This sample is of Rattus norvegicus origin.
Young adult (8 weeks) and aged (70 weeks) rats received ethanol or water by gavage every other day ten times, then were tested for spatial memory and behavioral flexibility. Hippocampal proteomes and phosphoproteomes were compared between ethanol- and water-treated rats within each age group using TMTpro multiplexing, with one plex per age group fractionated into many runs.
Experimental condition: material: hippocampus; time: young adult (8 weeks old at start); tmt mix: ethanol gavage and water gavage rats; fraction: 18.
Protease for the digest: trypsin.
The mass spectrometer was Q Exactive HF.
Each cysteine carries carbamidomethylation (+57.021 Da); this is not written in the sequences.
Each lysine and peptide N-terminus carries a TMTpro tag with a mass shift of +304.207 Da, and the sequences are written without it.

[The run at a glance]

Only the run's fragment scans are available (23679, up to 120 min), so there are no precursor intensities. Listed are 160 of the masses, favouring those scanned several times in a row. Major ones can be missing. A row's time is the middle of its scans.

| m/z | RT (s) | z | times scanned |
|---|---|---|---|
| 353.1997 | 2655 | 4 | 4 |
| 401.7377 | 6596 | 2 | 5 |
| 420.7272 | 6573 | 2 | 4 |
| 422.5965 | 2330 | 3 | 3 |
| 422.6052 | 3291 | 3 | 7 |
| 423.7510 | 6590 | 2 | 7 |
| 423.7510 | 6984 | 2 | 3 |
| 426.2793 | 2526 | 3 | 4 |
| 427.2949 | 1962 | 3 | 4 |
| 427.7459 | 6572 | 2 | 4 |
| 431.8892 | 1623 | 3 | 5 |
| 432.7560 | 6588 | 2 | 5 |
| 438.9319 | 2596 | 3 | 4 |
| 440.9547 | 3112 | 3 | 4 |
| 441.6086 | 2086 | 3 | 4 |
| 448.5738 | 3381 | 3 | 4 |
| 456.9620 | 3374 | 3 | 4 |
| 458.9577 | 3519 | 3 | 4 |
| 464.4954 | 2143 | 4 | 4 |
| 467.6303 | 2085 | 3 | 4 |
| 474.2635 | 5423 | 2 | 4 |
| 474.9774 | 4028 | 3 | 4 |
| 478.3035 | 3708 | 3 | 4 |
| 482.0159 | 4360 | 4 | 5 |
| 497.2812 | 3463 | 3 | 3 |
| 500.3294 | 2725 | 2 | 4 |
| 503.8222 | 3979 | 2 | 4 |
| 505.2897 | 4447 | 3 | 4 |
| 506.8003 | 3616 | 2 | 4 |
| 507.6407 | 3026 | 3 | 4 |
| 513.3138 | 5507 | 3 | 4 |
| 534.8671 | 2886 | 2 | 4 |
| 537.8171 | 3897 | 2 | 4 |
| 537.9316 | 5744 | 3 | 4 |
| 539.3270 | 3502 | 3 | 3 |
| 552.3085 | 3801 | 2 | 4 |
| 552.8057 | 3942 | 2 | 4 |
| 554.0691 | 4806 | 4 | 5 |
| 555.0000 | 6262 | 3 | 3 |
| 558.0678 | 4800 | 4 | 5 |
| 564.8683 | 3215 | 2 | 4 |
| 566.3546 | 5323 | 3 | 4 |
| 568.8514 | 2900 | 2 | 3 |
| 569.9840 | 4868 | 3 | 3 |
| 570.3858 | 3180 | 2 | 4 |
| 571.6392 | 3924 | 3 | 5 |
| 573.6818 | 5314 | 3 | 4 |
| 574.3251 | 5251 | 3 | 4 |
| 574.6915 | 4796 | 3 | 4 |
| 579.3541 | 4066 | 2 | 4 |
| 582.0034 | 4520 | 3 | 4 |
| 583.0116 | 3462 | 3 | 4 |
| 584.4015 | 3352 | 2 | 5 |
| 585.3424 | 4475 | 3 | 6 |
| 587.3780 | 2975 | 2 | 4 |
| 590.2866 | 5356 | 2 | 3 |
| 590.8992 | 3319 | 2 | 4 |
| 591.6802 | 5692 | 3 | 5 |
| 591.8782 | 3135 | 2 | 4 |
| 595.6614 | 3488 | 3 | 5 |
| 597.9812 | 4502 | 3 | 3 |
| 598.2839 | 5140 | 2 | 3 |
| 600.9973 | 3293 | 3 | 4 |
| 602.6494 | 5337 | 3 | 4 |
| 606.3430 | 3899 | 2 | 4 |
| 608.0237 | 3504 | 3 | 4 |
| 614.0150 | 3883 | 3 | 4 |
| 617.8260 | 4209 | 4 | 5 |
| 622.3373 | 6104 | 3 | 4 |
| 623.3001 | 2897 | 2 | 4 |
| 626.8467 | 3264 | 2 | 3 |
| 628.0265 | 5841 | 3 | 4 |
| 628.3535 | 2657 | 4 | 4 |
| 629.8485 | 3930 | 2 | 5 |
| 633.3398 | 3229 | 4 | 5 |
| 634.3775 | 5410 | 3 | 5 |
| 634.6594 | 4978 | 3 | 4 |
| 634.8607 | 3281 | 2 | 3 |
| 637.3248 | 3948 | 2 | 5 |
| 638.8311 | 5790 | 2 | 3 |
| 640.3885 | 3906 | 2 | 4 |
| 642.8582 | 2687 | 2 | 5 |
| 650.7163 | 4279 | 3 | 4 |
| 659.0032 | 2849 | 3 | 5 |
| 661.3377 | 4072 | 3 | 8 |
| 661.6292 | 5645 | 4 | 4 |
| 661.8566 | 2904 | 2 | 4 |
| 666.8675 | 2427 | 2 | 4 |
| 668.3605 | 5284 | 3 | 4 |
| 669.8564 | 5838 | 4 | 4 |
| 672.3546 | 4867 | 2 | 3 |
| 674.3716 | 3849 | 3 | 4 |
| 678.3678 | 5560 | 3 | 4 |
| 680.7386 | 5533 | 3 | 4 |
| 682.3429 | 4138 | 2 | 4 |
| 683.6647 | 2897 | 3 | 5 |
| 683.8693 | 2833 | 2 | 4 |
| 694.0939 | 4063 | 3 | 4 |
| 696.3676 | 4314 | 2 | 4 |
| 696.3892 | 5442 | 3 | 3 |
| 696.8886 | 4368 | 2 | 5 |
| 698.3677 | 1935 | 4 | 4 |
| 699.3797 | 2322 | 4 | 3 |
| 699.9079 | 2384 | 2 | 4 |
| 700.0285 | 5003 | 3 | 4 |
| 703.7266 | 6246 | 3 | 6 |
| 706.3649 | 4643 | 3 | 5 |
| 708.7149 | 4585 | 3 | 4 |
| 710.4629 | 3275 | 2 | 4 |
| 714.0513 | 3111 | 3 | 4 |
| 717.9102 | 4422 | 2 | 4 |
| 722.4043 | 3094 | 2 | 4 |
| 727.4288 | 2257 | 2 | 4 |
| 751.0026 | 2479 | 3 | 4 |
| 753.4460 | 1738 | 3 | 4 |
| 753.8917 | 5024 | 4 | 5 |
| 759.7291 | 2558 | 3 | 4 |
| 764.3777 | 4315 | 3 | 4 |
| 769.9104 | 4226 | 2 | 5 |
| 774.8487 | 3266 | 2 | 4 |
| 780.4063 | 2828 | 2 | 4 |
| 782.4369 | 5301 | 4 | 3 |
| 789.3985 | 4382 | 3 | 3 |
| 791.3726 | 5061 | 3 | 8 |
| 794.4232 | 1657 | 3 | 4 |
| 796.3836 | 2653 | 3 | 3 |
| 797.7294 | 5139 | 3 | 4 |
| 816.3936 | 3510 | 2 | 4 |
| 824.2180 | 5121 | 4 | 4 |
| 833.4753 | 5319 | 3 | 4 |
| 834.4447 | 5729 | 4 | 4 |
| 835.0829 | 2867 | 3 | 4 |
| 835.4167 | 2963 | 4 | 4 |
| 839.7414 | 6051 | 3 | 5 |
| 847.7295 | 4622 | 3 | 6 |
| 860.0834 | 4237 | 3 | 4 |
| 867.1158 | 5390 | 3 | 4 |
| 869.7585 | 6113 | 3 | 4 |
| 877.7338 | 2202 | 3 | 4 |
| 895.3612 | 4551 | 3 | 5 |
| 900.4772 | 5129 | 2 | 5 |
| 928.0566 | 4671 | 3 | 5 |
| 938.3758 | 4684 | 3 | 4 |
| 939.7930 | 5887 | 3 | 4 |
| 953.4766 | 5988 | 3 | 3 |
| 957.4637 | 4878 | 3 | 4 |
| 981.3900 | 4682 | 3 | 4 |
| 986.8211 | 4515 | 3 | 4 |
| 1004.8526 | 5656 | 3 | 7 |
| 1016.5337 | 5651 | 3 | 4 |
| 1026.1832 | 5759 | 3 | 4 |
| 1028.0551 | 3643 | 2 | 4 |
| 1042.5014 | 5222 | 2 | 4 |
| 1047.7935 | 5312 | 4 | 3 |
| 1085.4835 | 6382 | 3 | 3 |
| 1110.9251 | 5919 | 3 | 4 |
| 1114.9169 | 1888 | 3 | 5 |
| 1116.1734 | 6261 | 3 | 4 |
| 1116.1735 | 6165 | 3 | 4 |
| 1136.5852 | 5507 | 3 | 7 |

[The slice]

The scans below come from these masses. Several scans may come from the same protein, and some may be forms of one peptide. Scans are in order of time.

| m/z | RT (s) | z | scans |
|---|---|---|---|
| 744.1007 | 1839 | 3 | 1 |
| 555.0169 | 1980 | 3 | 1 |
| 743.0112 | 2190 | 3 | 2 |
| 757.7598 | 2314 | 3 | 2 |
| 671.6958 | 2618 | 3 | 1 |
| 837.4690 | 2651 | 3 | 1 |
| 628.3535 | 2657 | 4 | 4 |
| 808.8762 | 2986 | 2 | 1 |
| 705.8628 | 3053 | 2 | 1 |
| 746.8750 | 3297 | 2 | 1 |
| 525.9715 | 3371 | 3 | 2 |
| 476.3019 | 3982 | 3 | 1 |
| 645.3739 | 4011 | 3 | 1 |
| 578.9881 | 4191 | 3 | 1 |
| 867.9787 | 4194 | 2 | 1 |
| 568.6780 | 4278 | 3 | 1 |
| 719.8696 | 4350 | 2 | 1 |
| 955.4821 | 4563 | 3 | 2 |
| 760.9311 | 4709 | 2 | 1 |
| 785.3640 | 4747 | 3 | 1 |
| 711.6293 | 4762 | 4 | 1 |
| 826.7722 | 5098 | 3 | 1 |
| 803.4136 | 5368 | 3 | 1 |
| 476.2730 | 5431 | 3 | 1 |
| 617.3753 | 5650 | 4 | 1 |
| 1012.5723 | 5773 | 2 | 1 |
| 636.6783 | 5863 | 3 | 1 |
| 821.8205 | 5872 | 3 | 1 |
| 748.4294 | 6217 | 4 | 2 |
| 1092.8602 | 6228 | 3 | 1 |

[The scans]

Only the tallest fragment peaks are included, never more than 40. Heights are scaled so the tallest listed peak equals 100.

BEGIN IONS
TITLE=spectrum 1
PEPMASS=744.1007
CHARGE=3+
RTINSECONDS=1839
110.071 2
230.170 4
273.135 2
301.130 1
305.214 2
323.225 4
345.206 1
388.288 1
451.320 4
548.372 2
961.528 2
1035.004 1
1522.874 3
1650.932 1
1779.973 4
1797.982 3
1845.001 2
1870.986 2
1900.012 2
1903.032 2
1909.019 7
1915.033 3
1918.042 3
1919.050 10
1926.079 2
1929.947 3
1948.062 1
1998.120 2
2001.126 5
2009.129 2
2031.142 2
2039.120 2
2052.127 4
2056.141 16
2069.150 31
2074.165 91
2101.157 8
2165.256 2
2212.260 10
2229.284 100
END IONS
Assignment: ERELEKEQEK (probable, 90%)
Source protein: Proline-rich coiled-coil 2C (Prrc2c, A0ABK0LXS5)
Identified fragments: 451.320 is y1; 961.528 is b5; 1522.874 is b7; 1650.932 is b8; 1779.973 is b9; 305.214 is tag ion

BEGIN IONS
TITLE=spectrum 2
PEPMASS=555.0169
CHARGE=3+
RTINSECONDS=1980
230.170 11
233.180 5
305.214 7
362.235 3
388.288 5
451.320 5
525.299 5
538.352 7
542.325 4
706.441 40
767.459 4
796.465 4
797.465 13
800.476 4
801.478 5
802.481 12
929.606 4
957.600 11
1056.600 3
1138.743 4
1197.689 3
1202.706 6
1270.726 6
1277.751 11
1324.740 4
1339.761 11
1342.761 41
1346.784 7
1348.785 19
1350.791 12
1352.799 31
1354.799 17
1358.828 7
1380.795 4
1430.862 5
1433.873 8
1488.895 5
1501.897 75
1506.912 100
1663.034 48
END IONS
Assignment: GYKPASK (probable, 90%)
Source protein: Autophagy-related protein 9A (Atg9a, Q5FWU3)
Identified fragments: 451.320 is y1; 538.352 is y2; 706.441 is y4; 1138.743 is y5; 362.235 is b1; 525.299 is b2; 957.600 is b3; 929.606 is a3; 1663.034 is precursor; 305.214 is tag ion

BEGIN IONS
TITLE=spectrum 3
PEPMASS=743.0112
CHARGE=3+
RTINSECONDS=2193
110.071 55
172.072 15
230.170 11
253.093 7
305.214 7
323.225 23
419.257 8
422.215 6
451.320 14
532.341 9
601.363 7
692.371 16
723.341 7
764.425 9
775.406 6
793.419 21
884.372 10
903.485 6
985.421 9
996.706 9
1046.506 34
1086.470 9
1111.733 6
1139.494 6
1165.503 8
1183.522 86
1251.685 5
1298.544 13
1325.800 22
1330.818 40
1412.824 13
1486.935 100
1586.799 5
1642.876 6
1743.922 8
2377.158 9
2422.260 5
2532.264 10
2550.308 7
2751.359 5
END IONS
Assignment: NLCTHDPTTCSFQEGR (probable, 90%)
Source protein: Plexin-A2 (Plxna2, D3ZWP6)
Identified fragments: 723.341 is y6; 419.257 is b1; 532.341 is b2; 692.371 is b3; 793.419 is b4; 775.406 is b4-H2O; 110.071 is imm(H); 305.214 is tag ion

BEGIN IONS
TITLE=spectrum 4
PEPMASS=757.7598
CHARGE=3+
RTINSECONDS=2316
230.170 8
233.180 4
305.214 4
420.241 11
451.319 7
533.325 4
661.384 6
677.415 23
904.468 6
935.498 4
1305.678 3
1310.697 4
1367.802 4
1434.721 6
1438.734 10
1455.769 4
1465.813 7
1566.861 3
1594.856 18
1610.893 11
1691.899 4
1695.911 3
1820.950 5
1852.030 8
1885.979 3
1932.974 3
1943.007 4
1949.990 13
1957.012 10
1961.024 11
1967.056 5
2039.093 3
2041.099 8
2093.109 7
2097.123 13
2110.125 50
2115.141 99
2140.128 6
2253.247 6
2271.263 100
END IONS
Assignment: DLQGGEKEEPEK (confident, 99%)
Source protein: Synaptotagmin-2 (Syt2, P29101)
Identified fragments: 451.319 is y1; 677.415 is y3; 935.498 is y5; 1367.802 is y6; 1610.893 is y9; 1852.030 is y11; 420.241 is b1; 533.325 is b2; 661.384 is b3; 904.468 is b6; 1465.813 is b8; 1594.856 is b9; 1691.899 is b10; 1820.950 is b11; 1566.861 is a9; 2271.263 is precursor; 305.214 is tag ion

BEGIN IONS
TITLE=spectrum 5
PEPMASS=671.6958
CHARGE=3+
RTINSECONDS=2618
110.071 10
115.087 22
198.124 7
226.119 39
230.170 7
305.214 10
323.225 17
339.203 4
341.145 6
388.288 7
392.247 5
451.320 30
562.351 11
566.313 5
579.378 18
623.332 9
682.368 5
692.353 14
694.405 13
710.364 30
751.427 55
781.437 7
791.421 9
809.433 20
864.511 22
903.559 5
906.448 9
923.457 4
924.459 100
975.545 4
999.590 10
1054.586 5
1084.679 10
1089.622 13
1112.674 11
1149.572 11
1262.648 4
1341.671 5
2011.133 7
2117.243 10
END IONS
Assignment: SSSGSVDPQLGDQK (confident, 99%)
Source protein: Voltage-dependent T-type calcium channel subunit alpha-1H (Cacna1h, Q9EQ60)
Identified fragments: 451.320 is y1; 579.378 is y2; 694.405 is y3; 751.427 is y4; 864.511 is y5; 1089.622 is y7; 392.247 is b1; 566.313 is b3; 623.332 is b4; 710.364 is b5; 809.433 is b6; 924.459 is b7; 1149.572 is b9; 1262.648 is b10; 562.351 is y2-NH3; 975.545 is y6-NH3; 692.353 is b5-H2O; 791.421 is b6-H2O; 906.448 is b7-H2O; 682.368 is a5; 781.437 is a6; 198.124 is int(PQ-CO); 226.119 is int(PQ); 339.203 is int(PQL); 341.145 is int(DPQ); 305.214 is tag ion

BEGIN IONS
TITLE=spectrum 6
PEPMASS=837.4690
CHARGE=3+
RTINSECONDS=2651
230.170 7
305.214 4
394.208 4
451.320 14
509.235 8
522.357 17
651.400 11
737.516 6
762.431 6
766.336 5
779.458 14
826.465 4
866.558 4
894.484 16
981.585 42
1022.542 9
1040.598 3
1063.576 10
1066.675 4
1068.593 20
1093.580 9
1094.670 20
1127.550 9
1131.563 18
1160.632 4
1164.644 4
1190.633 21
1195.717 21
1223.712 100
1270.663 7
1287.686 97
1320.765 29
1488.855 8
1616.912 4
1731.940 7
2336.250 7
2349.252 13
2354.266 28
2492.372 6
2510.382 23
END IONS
Assignment: KEDLEPPAQDQEAK (confident, 99%)
Source protein: Gamma-synuclein (Sncg, Q63544)
Identified fragments: 451.320 is y1; 522.357 is y2; 651.400 is y3; 779.458 is y4; 894.484 is y5; 1022.542 is y6; 1093.580 is y7; 1190.633 is y8; 1287.686 is y9; 737.516 is b1; 866.558 is b2; 981.585 is b3; 1094.670 is b4; 1223.712 is b5; 1320.765 is b6; 1488.855 is b8; 1616.912 is b9; 1731.940 is b10; 762.431 is y4-NH3; 1270.663 is y9-NH3; 1066.675 is a4; 1195.717 is a5; 2510.382 is precursor; 394.208 is int(PPAQ); 509.235 is int(PPAQD); 305.214 is tag ion

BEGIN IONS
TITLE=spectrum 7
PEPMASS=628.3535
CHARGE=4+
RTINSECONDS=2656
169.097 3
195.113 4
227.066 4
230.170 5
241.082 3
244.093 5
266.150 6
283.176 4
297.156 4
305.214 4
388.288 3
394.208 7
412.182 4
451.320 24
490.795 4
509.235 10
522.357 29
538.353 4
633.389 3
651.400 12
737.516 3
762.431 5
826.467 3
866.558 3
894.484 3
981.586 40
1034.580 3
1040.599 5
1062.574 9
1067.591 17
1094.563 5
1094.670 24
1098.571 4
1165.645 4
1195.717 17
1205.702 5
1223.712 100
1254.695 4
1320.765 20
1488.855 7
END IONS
The same neutral mass as scan 6, in a different charge state and at about the same time. Shared peaks include scan 6's b4, b5, b6, b8, y1, y2, y3 and y5.
Assignment: KEDLEPPAQDQEAK (confident, 99%)
Source protein: Gamma-synuclein (Sncg, Q63544)
Identified fragments: 451.320 is y1; 522.357 is y2; 651.400 is y3; 894.484 is y5; 737.516 is b1; 866.558 is b2; 981.586 is b3; 1094.670 is b4; 1223.712 is b5; 1320.765 is b6; 1488.855 is b8; 633.389 is y3-H2O; 762.431 is y4-NH3; 1205.702 is b5-H2O; 1195.717 is a5; 169.097 is int(PA); 195.113 is int(PP); 244.093 is int(QD); 266.150 is int(PPA); 297.156 is int(PAQ); 394.208 is int(PPAQ); 412.182 is int(PAQD); 509.235 is int(PPAQD); 305.214 is tag ion

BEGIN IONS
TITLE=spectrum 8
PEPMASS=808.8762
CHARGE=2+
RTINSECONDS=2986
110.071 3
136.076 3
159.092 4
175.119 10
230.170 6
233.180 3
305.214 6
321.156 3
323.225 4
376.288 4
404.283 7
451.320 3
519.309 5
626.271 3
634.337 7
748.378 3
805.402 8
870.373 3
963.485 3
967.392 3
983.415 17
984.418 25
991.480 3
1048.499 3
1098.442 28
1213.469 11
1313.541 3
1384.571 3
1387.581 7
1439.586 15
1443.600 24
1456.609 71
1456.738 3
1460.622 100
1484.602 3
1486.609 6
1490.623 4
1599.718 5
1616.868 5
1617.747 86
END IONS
Assignment: VDDNGWGCAYR (confident, 99%)
Source protein: Ufm1-specific protease 2 (Ufsp2, Q5XIB4)
Identified fragments: 175.119 is y1; 626.271 is y5; 983.415 is y8; 1098.442 is y9; 1213.469 is y10; 404.283 is b1; 519.309 is b2; 634.337 is b3; 748.378 is b4; 805.402 is b5; 991.480 is b6; 1048.499 is b7; 321.156 is y2-NH3; 376.288 is a1; 963.485 is a6; 136.076 is imm(Y); 159.092 is imm(W); 305.214 is tag ion

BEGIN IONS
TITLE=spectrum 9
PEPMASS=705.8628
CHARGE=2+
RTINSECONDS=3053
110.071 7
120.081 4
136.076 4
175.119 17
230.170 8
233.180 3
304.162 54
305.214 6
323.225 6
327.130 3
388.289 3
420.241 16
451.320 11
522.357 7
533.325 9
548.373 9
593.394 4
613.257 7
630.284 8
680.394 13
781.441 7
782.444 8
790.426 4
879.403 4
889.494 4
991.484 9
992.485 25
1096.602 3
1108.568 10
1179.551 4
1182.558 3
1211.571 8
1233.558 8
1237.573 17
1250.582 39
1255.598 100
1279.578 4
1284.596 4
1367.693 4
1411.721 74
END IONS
Assignment: DIFTPNDER (confident, 99%)
Source protein: Exocyst complex component 1 (Exoc1, A0A8I5ZLJ5)
Identified fragments: 175.119 is y1; 304.162 is y2; 630.284 is y5; 991.484 is y8; 420.241 is b1; 533.325 is b2; 680.394 is b3; 781.441 is b4; 613.257 is y5-NH3; 327.130 is int(PND); 120.081 is imm(F); 305.214 is tag ion

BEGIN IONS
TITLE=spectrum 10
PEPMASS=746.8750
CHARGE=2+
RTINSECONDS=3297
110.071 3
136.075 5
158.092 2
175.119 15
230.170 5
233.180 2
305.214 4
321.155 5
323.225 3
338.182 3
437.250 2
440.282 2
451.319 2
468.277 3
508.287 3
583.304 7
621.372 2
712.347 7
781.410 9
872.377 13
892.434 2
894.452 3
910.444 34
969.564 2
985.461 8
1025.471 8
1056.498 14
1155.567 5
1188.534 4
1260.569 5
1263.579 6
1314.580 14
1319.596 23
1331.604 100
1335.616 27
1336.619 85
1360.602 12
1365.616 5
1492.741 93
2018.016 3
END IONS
Assignment: YDECLAVYR (confident, 99%)
Source protein: Signal recognition particle subunit SRP72 (Srp72, A0A8I5ZUX3)
Identified fragments: 175.119 is y1; 338.182 is y2; 437.250 is y3; 508.287 is y4; 621.372 is y5; 910.444 is y7; 1025.471 is y8; 468.277 is b1; 583.304 is b2; 712.347 is b3; 872.377 is b4; 985.461 is b5; 1056.498 is b6; 1155.567 is b7; 158.092 is y1-NH3; 321.155 is y2-NH3; 892.434 is y7-H2O; 440.282 is a1; 1492.741 is precursor; 136.075 is imm(Y); 305.214 is tag ion

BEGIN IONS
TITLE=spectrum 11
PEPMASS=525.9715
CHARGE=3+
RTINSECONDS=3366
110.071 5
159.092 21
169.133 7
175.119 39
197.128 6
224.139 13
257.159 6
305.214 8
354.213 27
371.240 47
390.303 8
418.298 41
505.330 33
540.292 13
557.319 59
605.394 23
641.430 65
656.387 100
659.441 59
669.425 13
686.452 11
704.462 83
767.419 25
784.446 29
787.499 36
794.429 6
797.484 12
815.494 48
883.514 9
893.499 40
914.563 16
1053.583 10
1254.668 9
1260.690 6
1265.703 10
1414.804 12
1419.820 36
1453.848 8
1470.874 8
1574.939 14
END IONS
Assignment: unknown

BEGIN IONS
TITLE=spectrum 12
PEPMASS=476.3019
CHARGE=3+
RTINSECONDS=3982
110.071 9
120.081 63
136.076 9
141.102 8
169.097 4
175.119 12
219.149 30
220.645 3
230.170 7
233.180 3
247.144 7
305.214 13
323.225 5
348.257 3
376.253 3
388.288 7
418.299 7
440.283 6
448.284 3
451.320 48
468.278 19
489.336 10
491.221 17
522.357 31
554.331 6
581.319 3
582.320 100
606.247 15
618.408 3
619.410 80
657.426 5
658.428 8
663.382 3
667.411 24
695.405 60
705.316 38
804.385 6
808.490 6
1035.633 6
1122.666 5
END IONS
Assignment: YNLLPAK (confident, 99%)
Source protein: 2-hydroxyacylsphingosine 1-beta-galactosyltransferase (Ugt8, Q09426)
Identified fragments: 451.320 is y1; 522.357 is y2; 619.410 is y3; 468.278 is b1; 582.320 is b2; 695.405 is b3; 808.490 is b4; 440.283 is a1; 554.331 is a2; 667.411 is a3; 141.102 is int(PA-CO); 169.097 is int(PA); 136.076 is imm(Y); 305.214 is tag ion

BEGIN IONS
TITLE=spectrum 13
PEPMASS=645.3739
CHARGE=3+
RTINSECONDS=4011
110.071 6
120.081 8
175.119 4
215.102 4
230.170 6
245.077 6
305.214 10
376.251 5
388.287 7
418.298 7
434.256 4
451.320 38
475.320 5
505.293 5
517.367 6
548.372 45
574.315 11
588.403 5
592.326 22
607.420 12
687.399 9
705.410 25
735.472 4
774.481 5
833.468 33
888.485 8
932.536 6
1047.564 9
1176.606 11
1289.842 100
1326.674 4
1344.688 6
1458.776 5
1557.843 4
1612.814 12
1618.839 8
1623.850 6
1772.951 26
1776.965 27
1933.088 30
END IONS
Assignment: EASLQVDELPPK (confident, 99%)
Source protein: Contactin associated protein 4 (Predicted) (Cntnap4, A6IZC7)
Identified fragments: 451.320 is y1; 548.372 is y2; 434.256 is b1; 505.293 is b2; 592.326 is b3; 705.410 is b4; 833.468 is b5; 932.536 is b6; 1047.564 is b7; 1176.606 is b8; 574.315 is b3-H2O; 687.399 is b4-H2O; 305.214 is tag ion

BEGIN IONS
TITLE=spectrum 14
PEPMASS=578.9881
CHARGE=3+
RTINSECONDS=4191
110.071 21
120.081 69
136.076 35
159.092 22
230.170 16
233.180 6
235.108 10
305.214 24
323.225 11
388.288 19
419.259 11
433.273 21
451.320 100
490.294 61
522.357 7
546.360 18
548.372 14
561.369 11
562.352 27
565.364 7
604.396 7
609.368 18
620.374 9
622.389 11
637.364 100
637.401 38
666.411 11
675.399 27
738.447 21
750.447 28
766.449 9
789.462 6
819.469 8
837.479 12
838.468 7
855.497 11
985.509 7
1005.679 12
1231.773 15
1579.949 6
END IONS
Assignment: NAFISCTWK (confident, 99%)
Source protein: Exocyst complex component 1 (Exoc1, A0A8I5ZLJ5)
Identified fragments: 451.320 is y1; 637.401 is y2; 738.447 is y3; 985.509 is y5; 419.259 is b1; 490.294 is b2; 637.364 is b3; 750.447 is b4; 837.479 is b5; 620.374 is y2-NH3; 819.469 is b5-H2O; 609.368 is a3; 120.081 is imm(F); 159.092 is imm(W); 305.214 is tag ion

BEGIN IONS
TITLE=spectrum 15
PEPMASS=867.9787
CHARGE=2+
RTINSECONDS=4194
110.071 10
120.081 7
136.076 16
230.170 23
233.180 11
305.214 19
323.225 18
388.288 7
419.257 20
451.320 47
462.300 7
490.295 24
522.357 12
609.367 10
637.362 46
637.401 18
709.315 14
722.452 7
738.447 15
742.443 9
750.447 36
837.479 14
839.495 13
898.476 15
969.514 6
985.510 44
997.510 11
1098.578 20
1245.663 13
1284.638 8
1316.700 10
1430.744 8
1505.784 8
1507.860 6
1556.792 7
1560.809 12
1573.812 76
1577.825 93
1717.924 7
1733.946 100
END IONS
Same neutral mass as scan 14, at another charge and at about the same time. Shared peaks include that scan's b2, b3, b4, b5, y1, y2, y3 and y5.
Assignment: NAFISCTWK (confident, 99%)
Source protein: Exocyst complex component 1 (Exoc1, A0A8I5ZLJ5)
Identified fragments: 451.320 is y1; 637.401 is y2; 738.447 is y3; 898.476 is y4; 985.510 is y5; 1245.663 is y7; 1316.700 is y8; 419.257 is b1; 490.295 is b2; 637.362 is b3; 750.447 is b4; 837.479 is b5; 997.510 is b6; 1284.638 is b8; 462.300 is a2; 609.367 is a3; 722.452 is a4; 969.514 is a6; 120.081 is imm(F); 305.214 is tag ion

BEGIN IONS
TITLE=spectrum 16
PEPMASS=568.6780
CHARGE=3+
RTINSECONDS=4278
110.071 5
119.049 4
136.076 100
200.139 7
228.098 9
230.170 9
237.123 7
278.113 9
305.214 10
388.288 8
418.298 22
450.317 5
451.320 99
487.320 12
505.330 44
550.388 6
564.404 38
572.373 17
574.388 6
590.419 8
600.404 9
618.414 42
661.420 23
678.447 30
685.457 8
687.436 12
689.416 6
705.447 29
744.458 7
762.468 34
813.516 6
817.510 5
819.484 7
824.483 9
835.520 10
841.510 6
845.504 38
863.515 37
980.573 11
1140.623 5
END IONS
Assignment: LSISGTYNLK (confident, 99%)
Source protein: Alpha-1-antiproteinase (Serpina1, P17475)
Identified fragments: 451.320 is y1; 564.404 is y2; 678.447 is y3; 841.510 is y4; 418.298 is b1; 505.330 is b2; 618.414 is b3; 705.447 is b4; 762.468 is b5; 863.515 is b6; 1140.623 is b8; 661.420 is y3-NH3; 824.483 is y4-NH3; 487.320 is b2-H2O; 600.404 is b3-H2O; 687.436 is b4-H2O; 744.458 is b5-H2O; 845.504 is b6-H2O; 590.419 is a3; 835.520 is a6; 278.113 is int(YN); 136.076 is imm(Y); 305.214 is tag ion

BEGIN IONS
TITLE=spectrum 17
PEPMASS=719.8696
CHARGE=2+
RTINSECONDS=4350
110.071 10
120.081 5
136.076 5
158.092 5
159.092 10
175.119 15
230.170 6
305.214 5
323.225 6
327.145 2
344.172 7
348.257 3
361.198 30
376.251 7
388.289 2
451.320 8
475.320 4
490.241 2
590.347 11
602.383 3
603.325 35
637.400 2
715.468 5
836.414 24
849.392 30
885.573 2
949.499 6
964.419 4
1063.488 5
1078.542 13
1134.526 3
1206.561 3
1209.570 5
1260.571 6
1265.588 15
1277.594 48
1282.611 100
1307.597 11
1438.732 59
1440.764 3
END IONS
Assignment: AVDMDLEWR (confident, 99%)
Source protein: Plexin-A2 (Plxna2, D3ZWP6)
Identified fragments: 175.119 is y1; 361.198 is y2; 490.241 is y3; 603.325 is y4; 849.392 is y6; 964.419 is y7; 1063.488 is y8; 376.251 is b1; 475.320 is b2; 590.347 is b3; 836.414 is b5; 949.499 is b6; 1078.542 is b7; 158.092 is y1-NH3; 344.172 is y2-NH3; 348.257 is a1; 1438.732 is precursor; 159.092 is imm(W); 305.214 is tag ion

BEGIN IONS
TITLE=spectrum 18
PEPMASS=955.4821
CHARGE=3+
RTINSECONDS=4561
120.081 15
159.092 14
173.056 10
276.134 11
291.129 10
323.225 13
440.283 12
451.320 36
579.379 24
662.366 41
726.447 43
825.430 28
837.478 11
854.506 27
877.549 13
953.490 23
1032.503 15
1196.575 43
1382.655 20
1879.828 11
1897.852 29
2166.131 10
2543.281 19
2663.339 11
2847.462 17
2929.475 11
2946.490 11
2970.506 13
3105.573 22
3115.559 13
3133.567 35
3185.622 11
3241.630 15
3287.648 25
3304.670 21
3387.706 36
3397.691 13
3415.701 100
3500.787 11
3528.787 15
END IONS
Assignment: EEVYQQDWSQNN[Deamidated]ALQFQK (possible, 50%) / EEVYQQDWSQN[Deamidated]NALQFQK (possible, 45%)
The doubt is over which residue is modified.
Source protein: Glutamate receptor ionotropic, NMDA 2A (Grin2a, Q00959)
Identified fragments for the first candidate: 451.320 is y1; 579.379 is y2; 726.447 is y3; 854.506 is y4; 662.366 is b3; 825.430 is b4; 953.490 is b5; 1196.575 is b7; 1382.655 is b8; 1897.852 is b13; 837.478 is y4-NH3; 1879.828 is b13-H2O; 276.134 is int(QF); 120.081 is imm(F); 159.092 is imm(W)

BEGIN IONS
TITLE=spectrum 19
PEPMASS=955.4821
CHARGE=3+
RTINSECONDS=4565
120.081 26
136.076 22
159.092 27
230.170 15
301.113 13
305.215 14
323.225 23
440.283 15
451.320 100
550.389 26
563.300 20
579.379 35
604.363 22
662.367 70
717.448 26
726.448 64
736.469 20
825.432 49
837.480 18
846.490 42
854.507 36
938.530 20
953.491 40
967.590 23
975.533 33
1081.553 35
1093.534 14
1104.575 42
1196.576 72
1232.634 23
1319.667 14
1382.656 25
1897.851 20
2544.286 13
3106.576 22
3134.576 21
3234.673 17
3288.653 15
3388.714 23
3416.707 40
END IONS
Assignment: EEVYQQDWSQN[Deamidated]NALQFQK (possible, 45%) / EEVYQQDWSQNN[Deamidated]ALQFQK (unlikely, 35%) / EEVYQQDWSQ[Deamidated]NNALQFQK (unlikely, 10%)
Source protein: Glutamate receptor ionotropic, NMDA 2A (Grin2a, Q00959)
Identified fragments for the first candidate: 451.320 is y1; 579.379 is y2; 726.448 is y3; 854.507 is y4; 967.590 is y5; 563.300 is b2; 662.367 is b3; 825.432 is b4; 953.491 is b5; 1081.553 is b6; 1196.576 is b7; 1382.656 is b8; 1897.851 is b13; 837.480 is y4-NH3; 1093.534 is y15-NH3++; 301.113 is int(N[Deamidated]NA); 120.081 is imm(F); 136.076 is imm(Y); 159.092 is imm(W); 305.215 is tag ion

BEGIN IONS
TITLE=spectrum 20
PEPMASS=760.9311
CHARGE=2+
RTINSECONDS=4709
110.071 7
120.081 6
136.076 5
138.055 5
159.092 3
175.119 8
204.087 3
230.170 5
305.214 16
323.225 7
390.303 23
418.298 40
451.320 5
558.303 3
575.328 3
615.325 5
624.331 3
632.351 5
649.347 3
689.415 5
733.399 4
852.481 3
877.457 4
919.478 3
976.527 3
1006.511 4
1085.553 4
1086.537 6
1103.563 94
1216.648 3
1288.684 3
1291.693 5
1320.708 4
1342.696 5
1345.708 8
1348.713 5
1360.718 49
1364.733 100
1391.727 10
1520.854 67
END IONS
Assignment: IPSWTGPGFVR (confident, 99%)
Source protein: Laminin subunit beta-1 (Lamb1, A0A8I5ZQ25)
Identified fragments: 175.119 is y1; 575.328 is y5; 632.351 is y6; 733.399 is y7; 919.478 is y8; 1006.511 is y9; 1103.563 is y10; 418.298 is b1; 558.303 is y5-NH3; 615.325 is y6-NH3; 1085.553 is y10-H2O; 1086.537 is y10-NH3; 390.303 is a1; 1520.854 is precursor; 120.081 is imm(F); 159.092 is imm(W); 305.214 is tag ion

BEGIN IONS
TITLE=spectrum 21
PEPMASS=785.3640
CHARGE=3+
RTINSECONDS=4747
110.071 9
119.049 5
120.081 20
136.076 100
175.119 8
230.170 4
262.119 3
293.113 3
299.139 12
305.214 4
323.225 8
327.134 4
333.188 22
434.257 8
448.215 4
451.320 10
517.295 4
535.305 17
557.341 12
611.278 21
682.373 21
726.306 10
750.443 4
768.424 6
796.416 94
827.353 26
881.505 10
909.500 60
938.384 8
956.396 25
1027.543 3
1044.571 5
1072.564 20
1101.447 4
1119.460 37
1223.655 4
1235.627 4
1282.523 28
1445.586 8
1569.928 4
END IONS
Assignment: ETFNLYYYETDYDTGR (confident, 99%)
Source protein: Ephrin type-A receptor 7 (Epha7, P54759)
Identified fragments: 175.119 is y1; 333.188 is y3; 448.215 is y4; 611.278 is y5; 726.306 is y6; 827.353 is y7; 956.396 is y8; 1119.460 is y9; 1282.523 is y10; 1445.586 is y11; 434.257 is b1; 535.305 is b2; 682.373 is b3; 796.416 is b4; 909.500 is b5; 1072.564 is b6; 1235.627 is b7; 938.384 is y8-H2O; 1101.447 is y9-H2O; 517.295 is b2-H2O; 768.424 is a4; 881.505 is a5; 1044.571 is a6; 262.119 is int(FN); 293.113 is int(YE); 299.139 is int(YY-CO); 327.134 is int(YY); 120.081 is imm(F); 136.076 is imm(Y); 305.214 is tag ion

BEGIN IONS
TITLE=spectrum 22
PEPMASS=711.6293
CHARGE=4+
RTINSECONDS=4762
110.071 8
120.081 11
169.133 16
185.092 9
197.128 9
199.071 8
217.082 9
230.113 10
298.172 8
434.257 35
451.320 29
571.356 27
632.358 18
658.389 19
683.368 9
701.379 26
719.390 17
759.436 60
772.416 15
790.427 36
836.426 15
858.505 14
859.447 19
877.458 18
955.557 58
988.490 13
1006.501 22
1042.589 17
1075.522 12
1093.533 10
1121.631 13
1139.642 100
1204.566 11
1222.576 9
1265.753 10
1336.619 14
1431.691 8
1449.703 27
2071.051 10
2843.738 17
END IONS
Assignment: EPTSASESENIAAIPSPVTSPVLSR (confident, 99%)
Source protein: DDHD domain containing 1 (Ddhd1, A0A8I5ZSB2)
Identified fragments: 571.356 is y5; 658.389 is y6; 759.436 is y7; 858.505 is y8; 955.557 is y9; 1042.589 is y10; 1139.642 is y11; 434.257 is b1; 632.358 is b3; 719.390 is b4; 790.427 is b5; 877.458 is b6; 1006.501 is b7; 1093.533 is b8; 1222.576 is b9; 1336.619 is b10; 1449.703 is b11; 1121.631 is y11-H2O; 701.379 is b4-H2O; 772.416 is b5-H2O; 859.447 is b6-H2O; 988.490 is b7-H2O; 1075.522 is b8-H2O; 1204.566 is b9-H2O; 1431.691 is b11-H2O; 169.133 is int(PV-CO); 185.092 is int(PS); 197.128 is int(PV); 199.071 is int(SE-H2O); 217.082 is int(SE)

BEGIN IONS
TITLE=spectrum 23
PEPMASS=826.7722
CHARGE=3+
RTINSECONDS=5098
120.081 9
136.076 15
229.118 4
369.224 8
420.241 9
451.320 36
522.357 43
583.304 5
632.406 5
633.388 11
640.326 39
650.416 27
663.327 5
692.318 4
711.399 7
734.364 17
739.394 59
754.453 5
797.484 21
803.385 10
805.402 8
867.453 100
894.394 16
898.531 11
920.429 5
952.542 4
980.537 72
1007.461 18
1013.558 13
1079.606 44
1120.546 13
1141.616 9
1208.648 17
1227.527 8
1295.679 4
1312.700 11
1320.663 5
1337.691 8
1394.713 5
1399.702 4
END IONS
Assignment: DYGVQLVEEGADTFQAK (confident, 99%)
Source protein: Large ribosomal subunit protein uL15m (Mrpl15, A6JFJ5)
Identified fragments: 451.320 is y1; 522.357 is y2; 650.416 is y3; 797.484 is y4; 898.531 is y5; 1013.558 is y6; 1141.616 is y8; 1399.702 is y10; 420.241 is b1; 583.304 is b2; 640.326 is b3; 739.394 is b4; 867.453 is b5; 980.537 is b6; 1079.606 is b7; 1208.648 is b8; 1337.691 is b9; 1394.713 is b10; 632.406 is y3-H2O; 633.388 is y3-NH3; 1320.663 is b9-NH3; 711.399 is a4; 952.542 is a6; 229.118 is int(VE); 120.081 is imm(F); 136.076 is imm(Y)
Further peaks fit a co-eluting peptide: DGEGACYTSLISDICYPPR [z=3] - 369.224 is y3; 663.327 is b4; 692.318 is y5; 734.364 is b5; 805.402 is y6; 894.394 is b6; 920.429 is y7; 1007.461 is y8; 1120.546 is y9

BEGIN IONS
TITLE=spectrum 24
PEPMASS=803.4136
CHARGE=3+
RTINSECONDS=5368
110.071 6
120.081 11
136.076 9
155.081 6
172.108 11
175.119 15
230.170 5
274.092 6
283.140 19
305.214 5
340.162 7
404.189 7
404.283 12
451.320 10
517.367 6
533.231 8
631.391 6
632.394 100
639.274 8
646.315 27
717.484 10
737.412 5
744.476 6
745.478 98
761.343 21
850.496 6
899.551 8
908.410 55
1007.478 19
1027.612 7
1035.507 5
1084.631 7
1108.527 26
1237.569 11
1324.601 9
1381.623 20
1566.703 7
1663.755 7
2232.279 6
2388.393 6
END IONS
Assignment: VLDIPGQGSETVFDIENDR (confident, 99%)
Source protein: Serine/threonine-protein kinase N2 (Pkn2, O08874)
Identified fragments: 175.119 is y1; 404.189 is y3; 533.231 is y4; 646.315 is y5; 761.343 is y6; 908.410 is y7; 1007.478 is y8; 1108.527 is y9; 1237.569 is y10; 1324.601 is y11; 1381.623 is y12; 1566.703 is y14; 1663.755 is y15; 404.283 is b1; 517.367 is b2; 632.394 is b3; 745.478 is b4; 899.551 is b6; 1027.612 is b7; 1084.631 is b8; 717.484 is a4; 155.081 is int(PG); 283.140 is int(PGQ); 340.162 is int(PGQG); 120.081 is imm(F); 305.214 is tag ion

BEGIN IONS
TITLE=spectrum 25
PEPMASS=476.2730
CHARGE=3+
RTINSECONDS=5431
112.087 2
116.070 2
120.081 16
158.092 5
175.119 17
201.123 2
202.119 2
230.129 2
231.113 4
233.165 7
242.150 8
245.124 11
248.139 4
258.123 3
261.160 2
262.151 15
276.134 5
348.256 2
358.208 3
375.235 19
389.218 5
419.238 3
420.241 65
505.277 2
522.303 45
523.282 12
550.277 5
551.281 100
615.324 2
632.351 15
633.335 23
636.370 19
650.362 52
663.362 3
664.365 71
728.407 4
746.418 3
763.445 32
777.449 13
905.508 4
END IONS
Assignment: DMILQFISR (confident, 99%)
Source protein: Dynamin-2 (Dnm2, P39052)
Identified fragments: 175.119 is y1; 262.151 is y2; 375.235 is y3; 522.303 is y4; 650.362 is y5; 763.445 is y6; 420.241 is b1; 551.281 is b2; 664.365 is b3; 777.449 is b4; 905.508 is b5; 158.092 is y1-NH3; 245.124 is y2-NH3; 358.208 is y3-NH3; 505.277 is y4-NH3; 632.351 is y5-H2O; 633.335 is y5-NH3; 746.418 is y6-NH3; 523.282 is a2; 636.370 is a3; 201.123 is int(IS); 233.165 is int(FI-CO); 242.150 is int(LQ); 248.139 is int(QF-CO); 261.160 is int(FI); 276.134 is int(QF); 389.218 is int(LQF); 112.087 is imm(R-NH3); 120.081 is imm(F)

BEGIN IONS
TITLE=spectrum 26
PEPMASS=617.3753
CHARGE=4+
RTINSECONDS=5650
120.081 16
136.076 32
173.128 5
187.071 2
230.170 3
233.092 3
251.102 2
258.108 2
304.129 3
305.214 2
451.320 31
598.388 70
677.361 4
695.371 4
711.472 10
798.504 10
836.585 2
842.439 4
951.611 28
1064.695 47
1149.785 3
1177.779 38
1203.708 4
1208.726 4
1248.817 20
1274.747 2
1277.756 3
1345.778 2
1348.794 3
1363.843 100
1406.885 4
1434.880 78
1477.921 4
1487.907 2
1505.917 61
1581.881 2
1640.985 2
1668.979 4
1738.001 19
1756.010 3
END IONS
Assignment: KVDIIADAAYSIFK (confident, 99%)
Source protein: Hydroxysteroid dehydrogenase-like protein 2 (Hsdl2, Q4V8F9)
Identified fragments: 451.320 is y1; 598.388 is y2; 711.472 is y3; 798.504 is y4; 836.585 is b2; 951.611 is b3; 1064.695 is b4; 1177.779 is b5; 1248.817 is b6; 1363.843 is b7; 1434.880 is b8; 1505.917 is b9; 1668.979 is b10; 1756.010 is b11; 1487.907 is b9-H2O; 1738.001 is b11-H2O; 1149.785 is a5; 1406.885 is a8; 1477.921 is a9; 1640.985 is a10; 187.071 is int(AD); 233.092 is int(YS-H2O); 251.102 is int(YS); 258.108 is int(ADA); 120.081 is imm(F); 136.076 is imm(Y); 305.214 is tag ion

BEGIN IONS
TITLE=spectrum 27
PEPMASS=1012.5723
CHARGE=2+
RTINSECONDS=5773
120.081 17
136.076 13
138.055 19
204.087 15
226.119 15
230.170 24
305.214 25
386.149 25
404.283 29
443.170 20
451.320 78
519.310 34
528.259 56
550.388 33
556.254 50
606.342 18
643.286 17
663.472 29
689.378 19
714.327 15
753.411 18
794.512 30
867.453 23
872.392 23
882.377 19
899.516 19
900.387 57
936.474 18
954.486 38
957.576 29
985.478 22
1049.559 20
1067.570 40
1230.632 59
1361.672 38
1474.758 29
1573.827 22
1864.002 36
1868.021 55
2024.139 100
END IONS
Assignment: VDSFNSLYMLVK (confident, 99%)
Source protein: Exocyst complex component 1 (Exoc1, A0A8I5ZLJ5)
Identified fragments: 451.320 is y1; 550.388 is y2; 663.472 is y3; 794.512 is y4; 957.576 is y5; 404.283 is b1; 519.310 is b2; 606.342 is b3; 753.411 is b4; 867.453 is b5; 954.486 is b6; 1067.570 is b7; 1230.632 is b8; 1361.672 is b9; 1474.758 is b10; 1573.827 is b11; 936.474 is b6-H2O; 1049.559 is b7-H2O; 2024.139 is precursor; 120.081 is imm(F); 136.076 is imm(Y); 305.214 is tag ion

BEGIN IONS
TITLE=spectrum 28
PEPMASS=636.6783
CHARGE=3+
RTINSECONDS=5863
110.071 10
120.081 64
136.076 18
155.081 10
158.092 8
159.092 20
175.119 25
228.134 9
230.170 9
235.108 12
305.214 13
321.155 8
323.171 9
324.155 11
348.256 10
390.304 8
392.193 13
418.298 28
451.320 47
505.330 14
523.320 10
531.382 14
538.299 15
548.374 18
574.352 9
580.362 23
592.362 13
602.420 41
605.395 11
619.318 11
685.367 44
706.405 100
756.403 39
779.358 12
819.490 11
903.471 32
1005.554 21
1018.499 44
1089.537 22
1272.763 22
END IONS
Assignment: ISSNLADFAFSLYR (confident, 99%)
Source protein: Alpha-1-antiproteinase (Serpina1, P17475)
Identified fragments: 175.119 is y1; 538.299 is y4; 685.367 is y5; 756.403 is y6; 903.471 is y7; 1018.499 is y8; 1089.537 is y9; 418.298 is b1; 505.330 is b2; 592.362 is b3; 706.405 is b4; 819.490 is b5; 1005.554 is b7; 158.092 is y1-NH3; 321.155 is y2-NH3; 574.352 is b3-H2O; 390.304 is a1; 228.134 is int(NL); 235.108 is int(FS); 120.081 is imm(F); 136.076 is imm(Y); 305.214 is tag ion

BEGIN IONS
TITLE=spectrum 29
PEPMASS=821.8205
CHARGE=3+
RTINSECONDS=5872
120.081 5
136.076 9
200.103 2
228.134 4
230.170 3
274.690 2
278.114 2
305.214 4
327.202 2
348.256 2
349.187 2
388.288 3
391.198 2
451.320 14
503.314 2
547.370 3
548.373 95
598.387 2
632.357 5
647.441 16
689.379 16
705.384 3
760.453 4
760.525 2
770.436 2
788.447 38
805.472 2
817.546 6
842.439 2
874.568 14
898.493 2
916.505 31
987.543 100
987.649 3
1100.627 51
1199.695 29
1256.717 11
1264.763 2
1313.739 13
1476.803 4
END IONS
Assignment: PTEGVQALVGGYIGGLVPK (confident, 99%)
Source protein: Calcium-independent phospholipase A2-gamma (Pnpla8, D3ZRC4)
Identified fragments: 451.320 is y1; 548.373 is y2; 274.690 is y2++; 647.441 is y3; 760.525 is y4; 817.546 is y5; 874.568 is y6; 987.649 is y7; 1264.763 is y10; 503.314 is b2; 632.357 is b3; 689.379 is b4; 788.447 is b5; 916.505 is b6; 987.543 is b7; 1100.627 is b8; 1199.695 is b9; 1256.717 is b10; 1313.739 is b11; 1476.803 is b12; 770.436 is b5-H2O; 898.493 is b6-H2O; 760.453 is a5; 200.103 is int(QA); 228.134 is int(VQ); 278.114 is int(GGY); 327.202 is int(LVGG); 391.198 is int(GGYI); 136.076 is imm(Y); 305.214 is tag ion

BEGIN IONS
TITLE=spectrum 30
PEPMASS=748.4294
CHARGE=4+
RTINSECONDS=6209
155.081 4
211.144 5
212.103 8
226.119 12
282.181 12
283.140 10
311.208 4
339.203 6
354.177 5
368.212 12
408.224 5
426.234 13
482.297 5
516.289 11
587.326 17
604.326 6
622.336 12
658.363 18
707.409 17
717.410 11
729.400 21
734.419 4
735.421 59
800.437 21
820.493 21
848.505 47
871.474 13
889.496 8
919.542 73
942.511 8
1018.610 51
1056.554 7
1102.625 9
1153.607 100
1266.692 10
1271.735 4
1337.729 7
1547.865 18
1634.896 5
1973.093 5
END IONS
Assignment: ETSLLAVPGALSPLAIPNAAAAAAAAAAGR (confident, 99%)
Source protein: Polypyrimidine tract-binding protein 2 (Ptbp2, Q66H20)
Identified fragments: 516.289 is y6; 587.326 is y7; 658.363 is y8; 729.400 is y9; 800.437 is y10; 871.474 is y11; 942.511 is y12; 1056.554 is y13; 1153.607 is y14; 1266.692 is y15; 1337.729 is y16; 1547.865 is y18; 1634.896 is y19; 1973.093 is y23; 622.336 is b3; 735.421 is b4; 848.505 is b5; 919.542 is b6; 1018.610 is b7; 604.326 is b3-H2O; 717.410 is b4-H2O; 155.081 is int(PG); 211.144 is int(PL); 212.103 is int(PN); 226.119 is int(PGA); 282.181 is int(PLA); 283.140 is int(PNA); 339.203 is int(PGAL); 354.177 is int(PNAA); 426.234 is int(PGALS)

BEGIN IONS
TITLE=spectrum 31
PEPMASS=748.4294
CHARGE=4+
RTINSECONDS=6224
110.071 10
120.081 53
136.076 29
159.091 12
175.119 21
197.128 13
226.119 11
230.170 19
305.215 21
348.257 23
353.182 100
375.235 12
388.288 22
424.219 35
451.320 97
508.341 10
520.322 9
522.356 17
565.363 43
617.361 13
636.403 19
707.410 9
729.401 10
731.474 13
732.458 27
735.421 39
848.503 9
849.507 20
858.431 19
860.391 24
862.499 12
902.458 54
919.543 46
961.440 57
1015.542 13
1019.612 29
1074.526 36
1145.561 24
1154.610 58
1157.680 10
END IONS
Same precursor as scan 30 and at about the same time. Shared peaks include scan 30's b4, b5, b6 and y9.
Assignment: ETSLLAVPGALSPLAIPNAAAAAAAAAAGR (possible, 60%)
Source protein: Polypyrimidine tract-binding protein 2 (Ptbp2, Q66H20), if the peptide is right
Identified fragments: 175.119 is y1; 729.401 is y9; 735.421 is b4; 848.503 is b5; 919.543 is b6; 305.215 is tag ion

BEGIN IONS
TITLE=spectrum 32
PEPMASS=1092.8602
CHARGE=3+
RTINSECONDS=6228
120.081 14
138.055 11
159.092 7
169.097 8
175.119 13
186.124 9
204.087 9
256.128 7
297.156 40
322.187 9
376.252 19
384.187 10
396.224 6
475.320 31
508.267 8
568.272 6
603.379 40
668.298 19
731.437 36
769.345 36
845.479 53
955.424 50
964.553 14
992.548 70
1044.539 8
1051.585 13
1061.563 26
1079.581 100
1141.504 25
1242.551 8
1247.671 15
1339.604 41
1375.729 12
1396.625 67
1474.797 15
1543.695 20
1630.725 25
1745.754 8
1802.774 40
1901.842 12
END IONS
Assignment: AVQQNFSPAQVGDSFGPTWWTCWFR (confident, 99%)
Source protein: Alpha-mannosidase 2C1 (Man2c1, P21139)
Identified fragments: 175.119 is y1; 322.187 is y2; 508.267 is y3; 668.298 is y4; 769.345 is y5; 955.424 is y6; 1141.504 is y7; 1242.551 is y8; 1339.604 is y9; 1396.625 is y10; 1543.695 is y11; 1630.725 is y12; 1745.754 is y13; 1802.774 is y14; 1901.842 is y15; 376.252 is b1; 475.320 is b2; 603.379 is b3; 731.437 is b4; 845.479 is b5; 992.548 is b6; 1079.581 is b7; 1247.671 is b9; 1375.729 is b10; 1474.797 is b11; 1061.563 is b7-H2O; 964.553 is a6; 1051.585 is a7; 169.097 is int(PA); 256.128 is int(SPA); 297.156 is int(PAQ); 384.187 is int(SPAQ); 396.224 is int(PAQV); 568.272 is int(PAQVGD); 120.081 is imm(F); 159.092 is imm(W)

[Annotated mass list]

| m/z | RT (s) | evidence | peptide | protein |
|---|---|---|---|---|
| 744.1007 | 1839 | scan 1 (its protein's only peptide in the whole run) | ERELEKEQEK | Prrc2c (rests on one peptide) |
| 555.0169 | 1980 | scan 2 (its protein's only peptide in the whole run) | GYKPASK | Atg9a (rests on one peptide) |
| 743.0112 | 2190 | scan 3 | NLCTHDPTTCSFQEGR | Plxna2 |
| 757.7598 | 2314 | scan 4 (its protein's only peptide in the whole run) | DLQGGEKEEPEK | Syt2 (rests on one peptide) |
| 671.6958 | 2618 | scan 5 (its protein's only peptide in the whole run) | SSSGSVDPQLGDQK | Cacna1h (rests on one peptide) |
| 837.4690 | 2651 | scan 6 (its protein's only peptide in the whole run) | KEDLEPPAQDQEAK | Sncg (rests on one peptide) |
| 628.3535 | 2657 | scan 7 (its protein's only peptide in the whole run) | KEDLEPPAQDQEAK | Sncg (rests on one peptide) |
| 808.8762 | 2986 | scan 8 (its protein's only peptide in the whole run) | VDDNGWGCAYR | Ufsp2 (rests on one peptide) |
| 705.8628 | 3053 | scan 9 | DIFTPNDER | Exoc1 |
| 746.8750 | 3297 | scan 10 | YDECLAVYR | Srp72 |
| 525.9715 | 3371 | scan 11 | unlabelled | - |
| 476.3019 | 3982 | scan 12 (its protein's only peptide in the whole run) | YNLLPAK | Ugt8 (rests on one peptide) |
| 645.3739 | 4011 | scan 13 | EASLQVDELPPK | Cntnap4 |
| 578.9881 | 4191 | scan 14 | NAFISCTWK | Exoc1 |
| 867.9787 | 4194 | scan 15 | NAFISCTWK | Exoc1 |
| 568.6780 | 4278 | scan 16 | LSISGTYNLK | Serpina1 |
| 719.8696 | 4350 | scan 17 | AVDMDLEWR | Plxna2 |
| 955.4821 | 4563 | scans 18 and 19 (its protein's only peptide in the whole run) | EEVYQQDWSQNN[Deamidated]ALQFQK (site uncertain) | Grin2a (rests on one peptide) |
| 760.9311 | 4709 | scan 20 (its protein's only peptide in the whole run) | IPSWTGPGFVR | Lamb1 (rests on one peptide) |
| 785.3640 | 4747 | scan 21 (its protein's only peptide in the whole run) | ETFNLYYYETDYDTGR | Epha7 (rests on one peptide) |
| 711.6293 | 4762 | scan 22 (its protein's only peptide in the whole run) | EPTSASESENIAAIPSPVTSPVLSR | Ddhd1 (rests on one peptide) |
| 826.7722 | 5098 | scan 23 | DYGVQLVEEGADTFQAK | Mrpl15 |
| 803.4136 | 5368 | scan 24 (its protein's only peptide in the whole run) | VLDIPGQGSETVFDIENDR | Pkn2 (rests on one peptide) |
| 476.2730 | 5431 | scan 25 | DMILQFISR | Dnm2 |
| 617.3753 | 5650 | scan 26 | KVDIIADAAYSIFK | Hsdl2 |
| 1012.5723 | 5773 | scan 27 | VDSFNSLYMLVK | Exoc1 |
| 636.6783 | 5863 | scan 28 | ISSNLADFAFSLYR | Serpina1 |
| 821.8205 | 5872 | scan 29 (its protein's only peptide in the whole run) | PTEGVQALVGGYIGGLVPK | Pnpla8 (rests on one peptide) |
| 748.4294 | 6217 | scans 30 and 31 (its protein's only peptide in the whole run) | ETSLLAVPGALSPLAIPNAAAAAAAAAAGR | Ptbp2 (rests on one peptide) |
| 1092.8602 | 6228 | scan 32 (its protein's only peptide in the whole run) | AVQQNFSPAQVGDSFGPTWWTCWFR | Man2c1 (rests on one peptide) |

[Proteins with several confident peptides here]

- Scans 3 and 17: 2 peptides of Plexin-A2 (Plxna2, D3ZWP6). These scans cover residues 679-694 and 1548-1556 of its 1894 residues.
- Scans 9, 14, 15 and 27: 3 peptides of Exocyst complex component 1 (Exoc1, A0A8I5ZLJ5). These scans cover residues 11-19, 109-117 and 629-640 of its 919 residues.
- Scans 16 and 28: 2 peptides of Alpha-1-antiproteinase (Serpina1, P17475). These scans cover residues 44-57 and 309-318 of its 411 residues.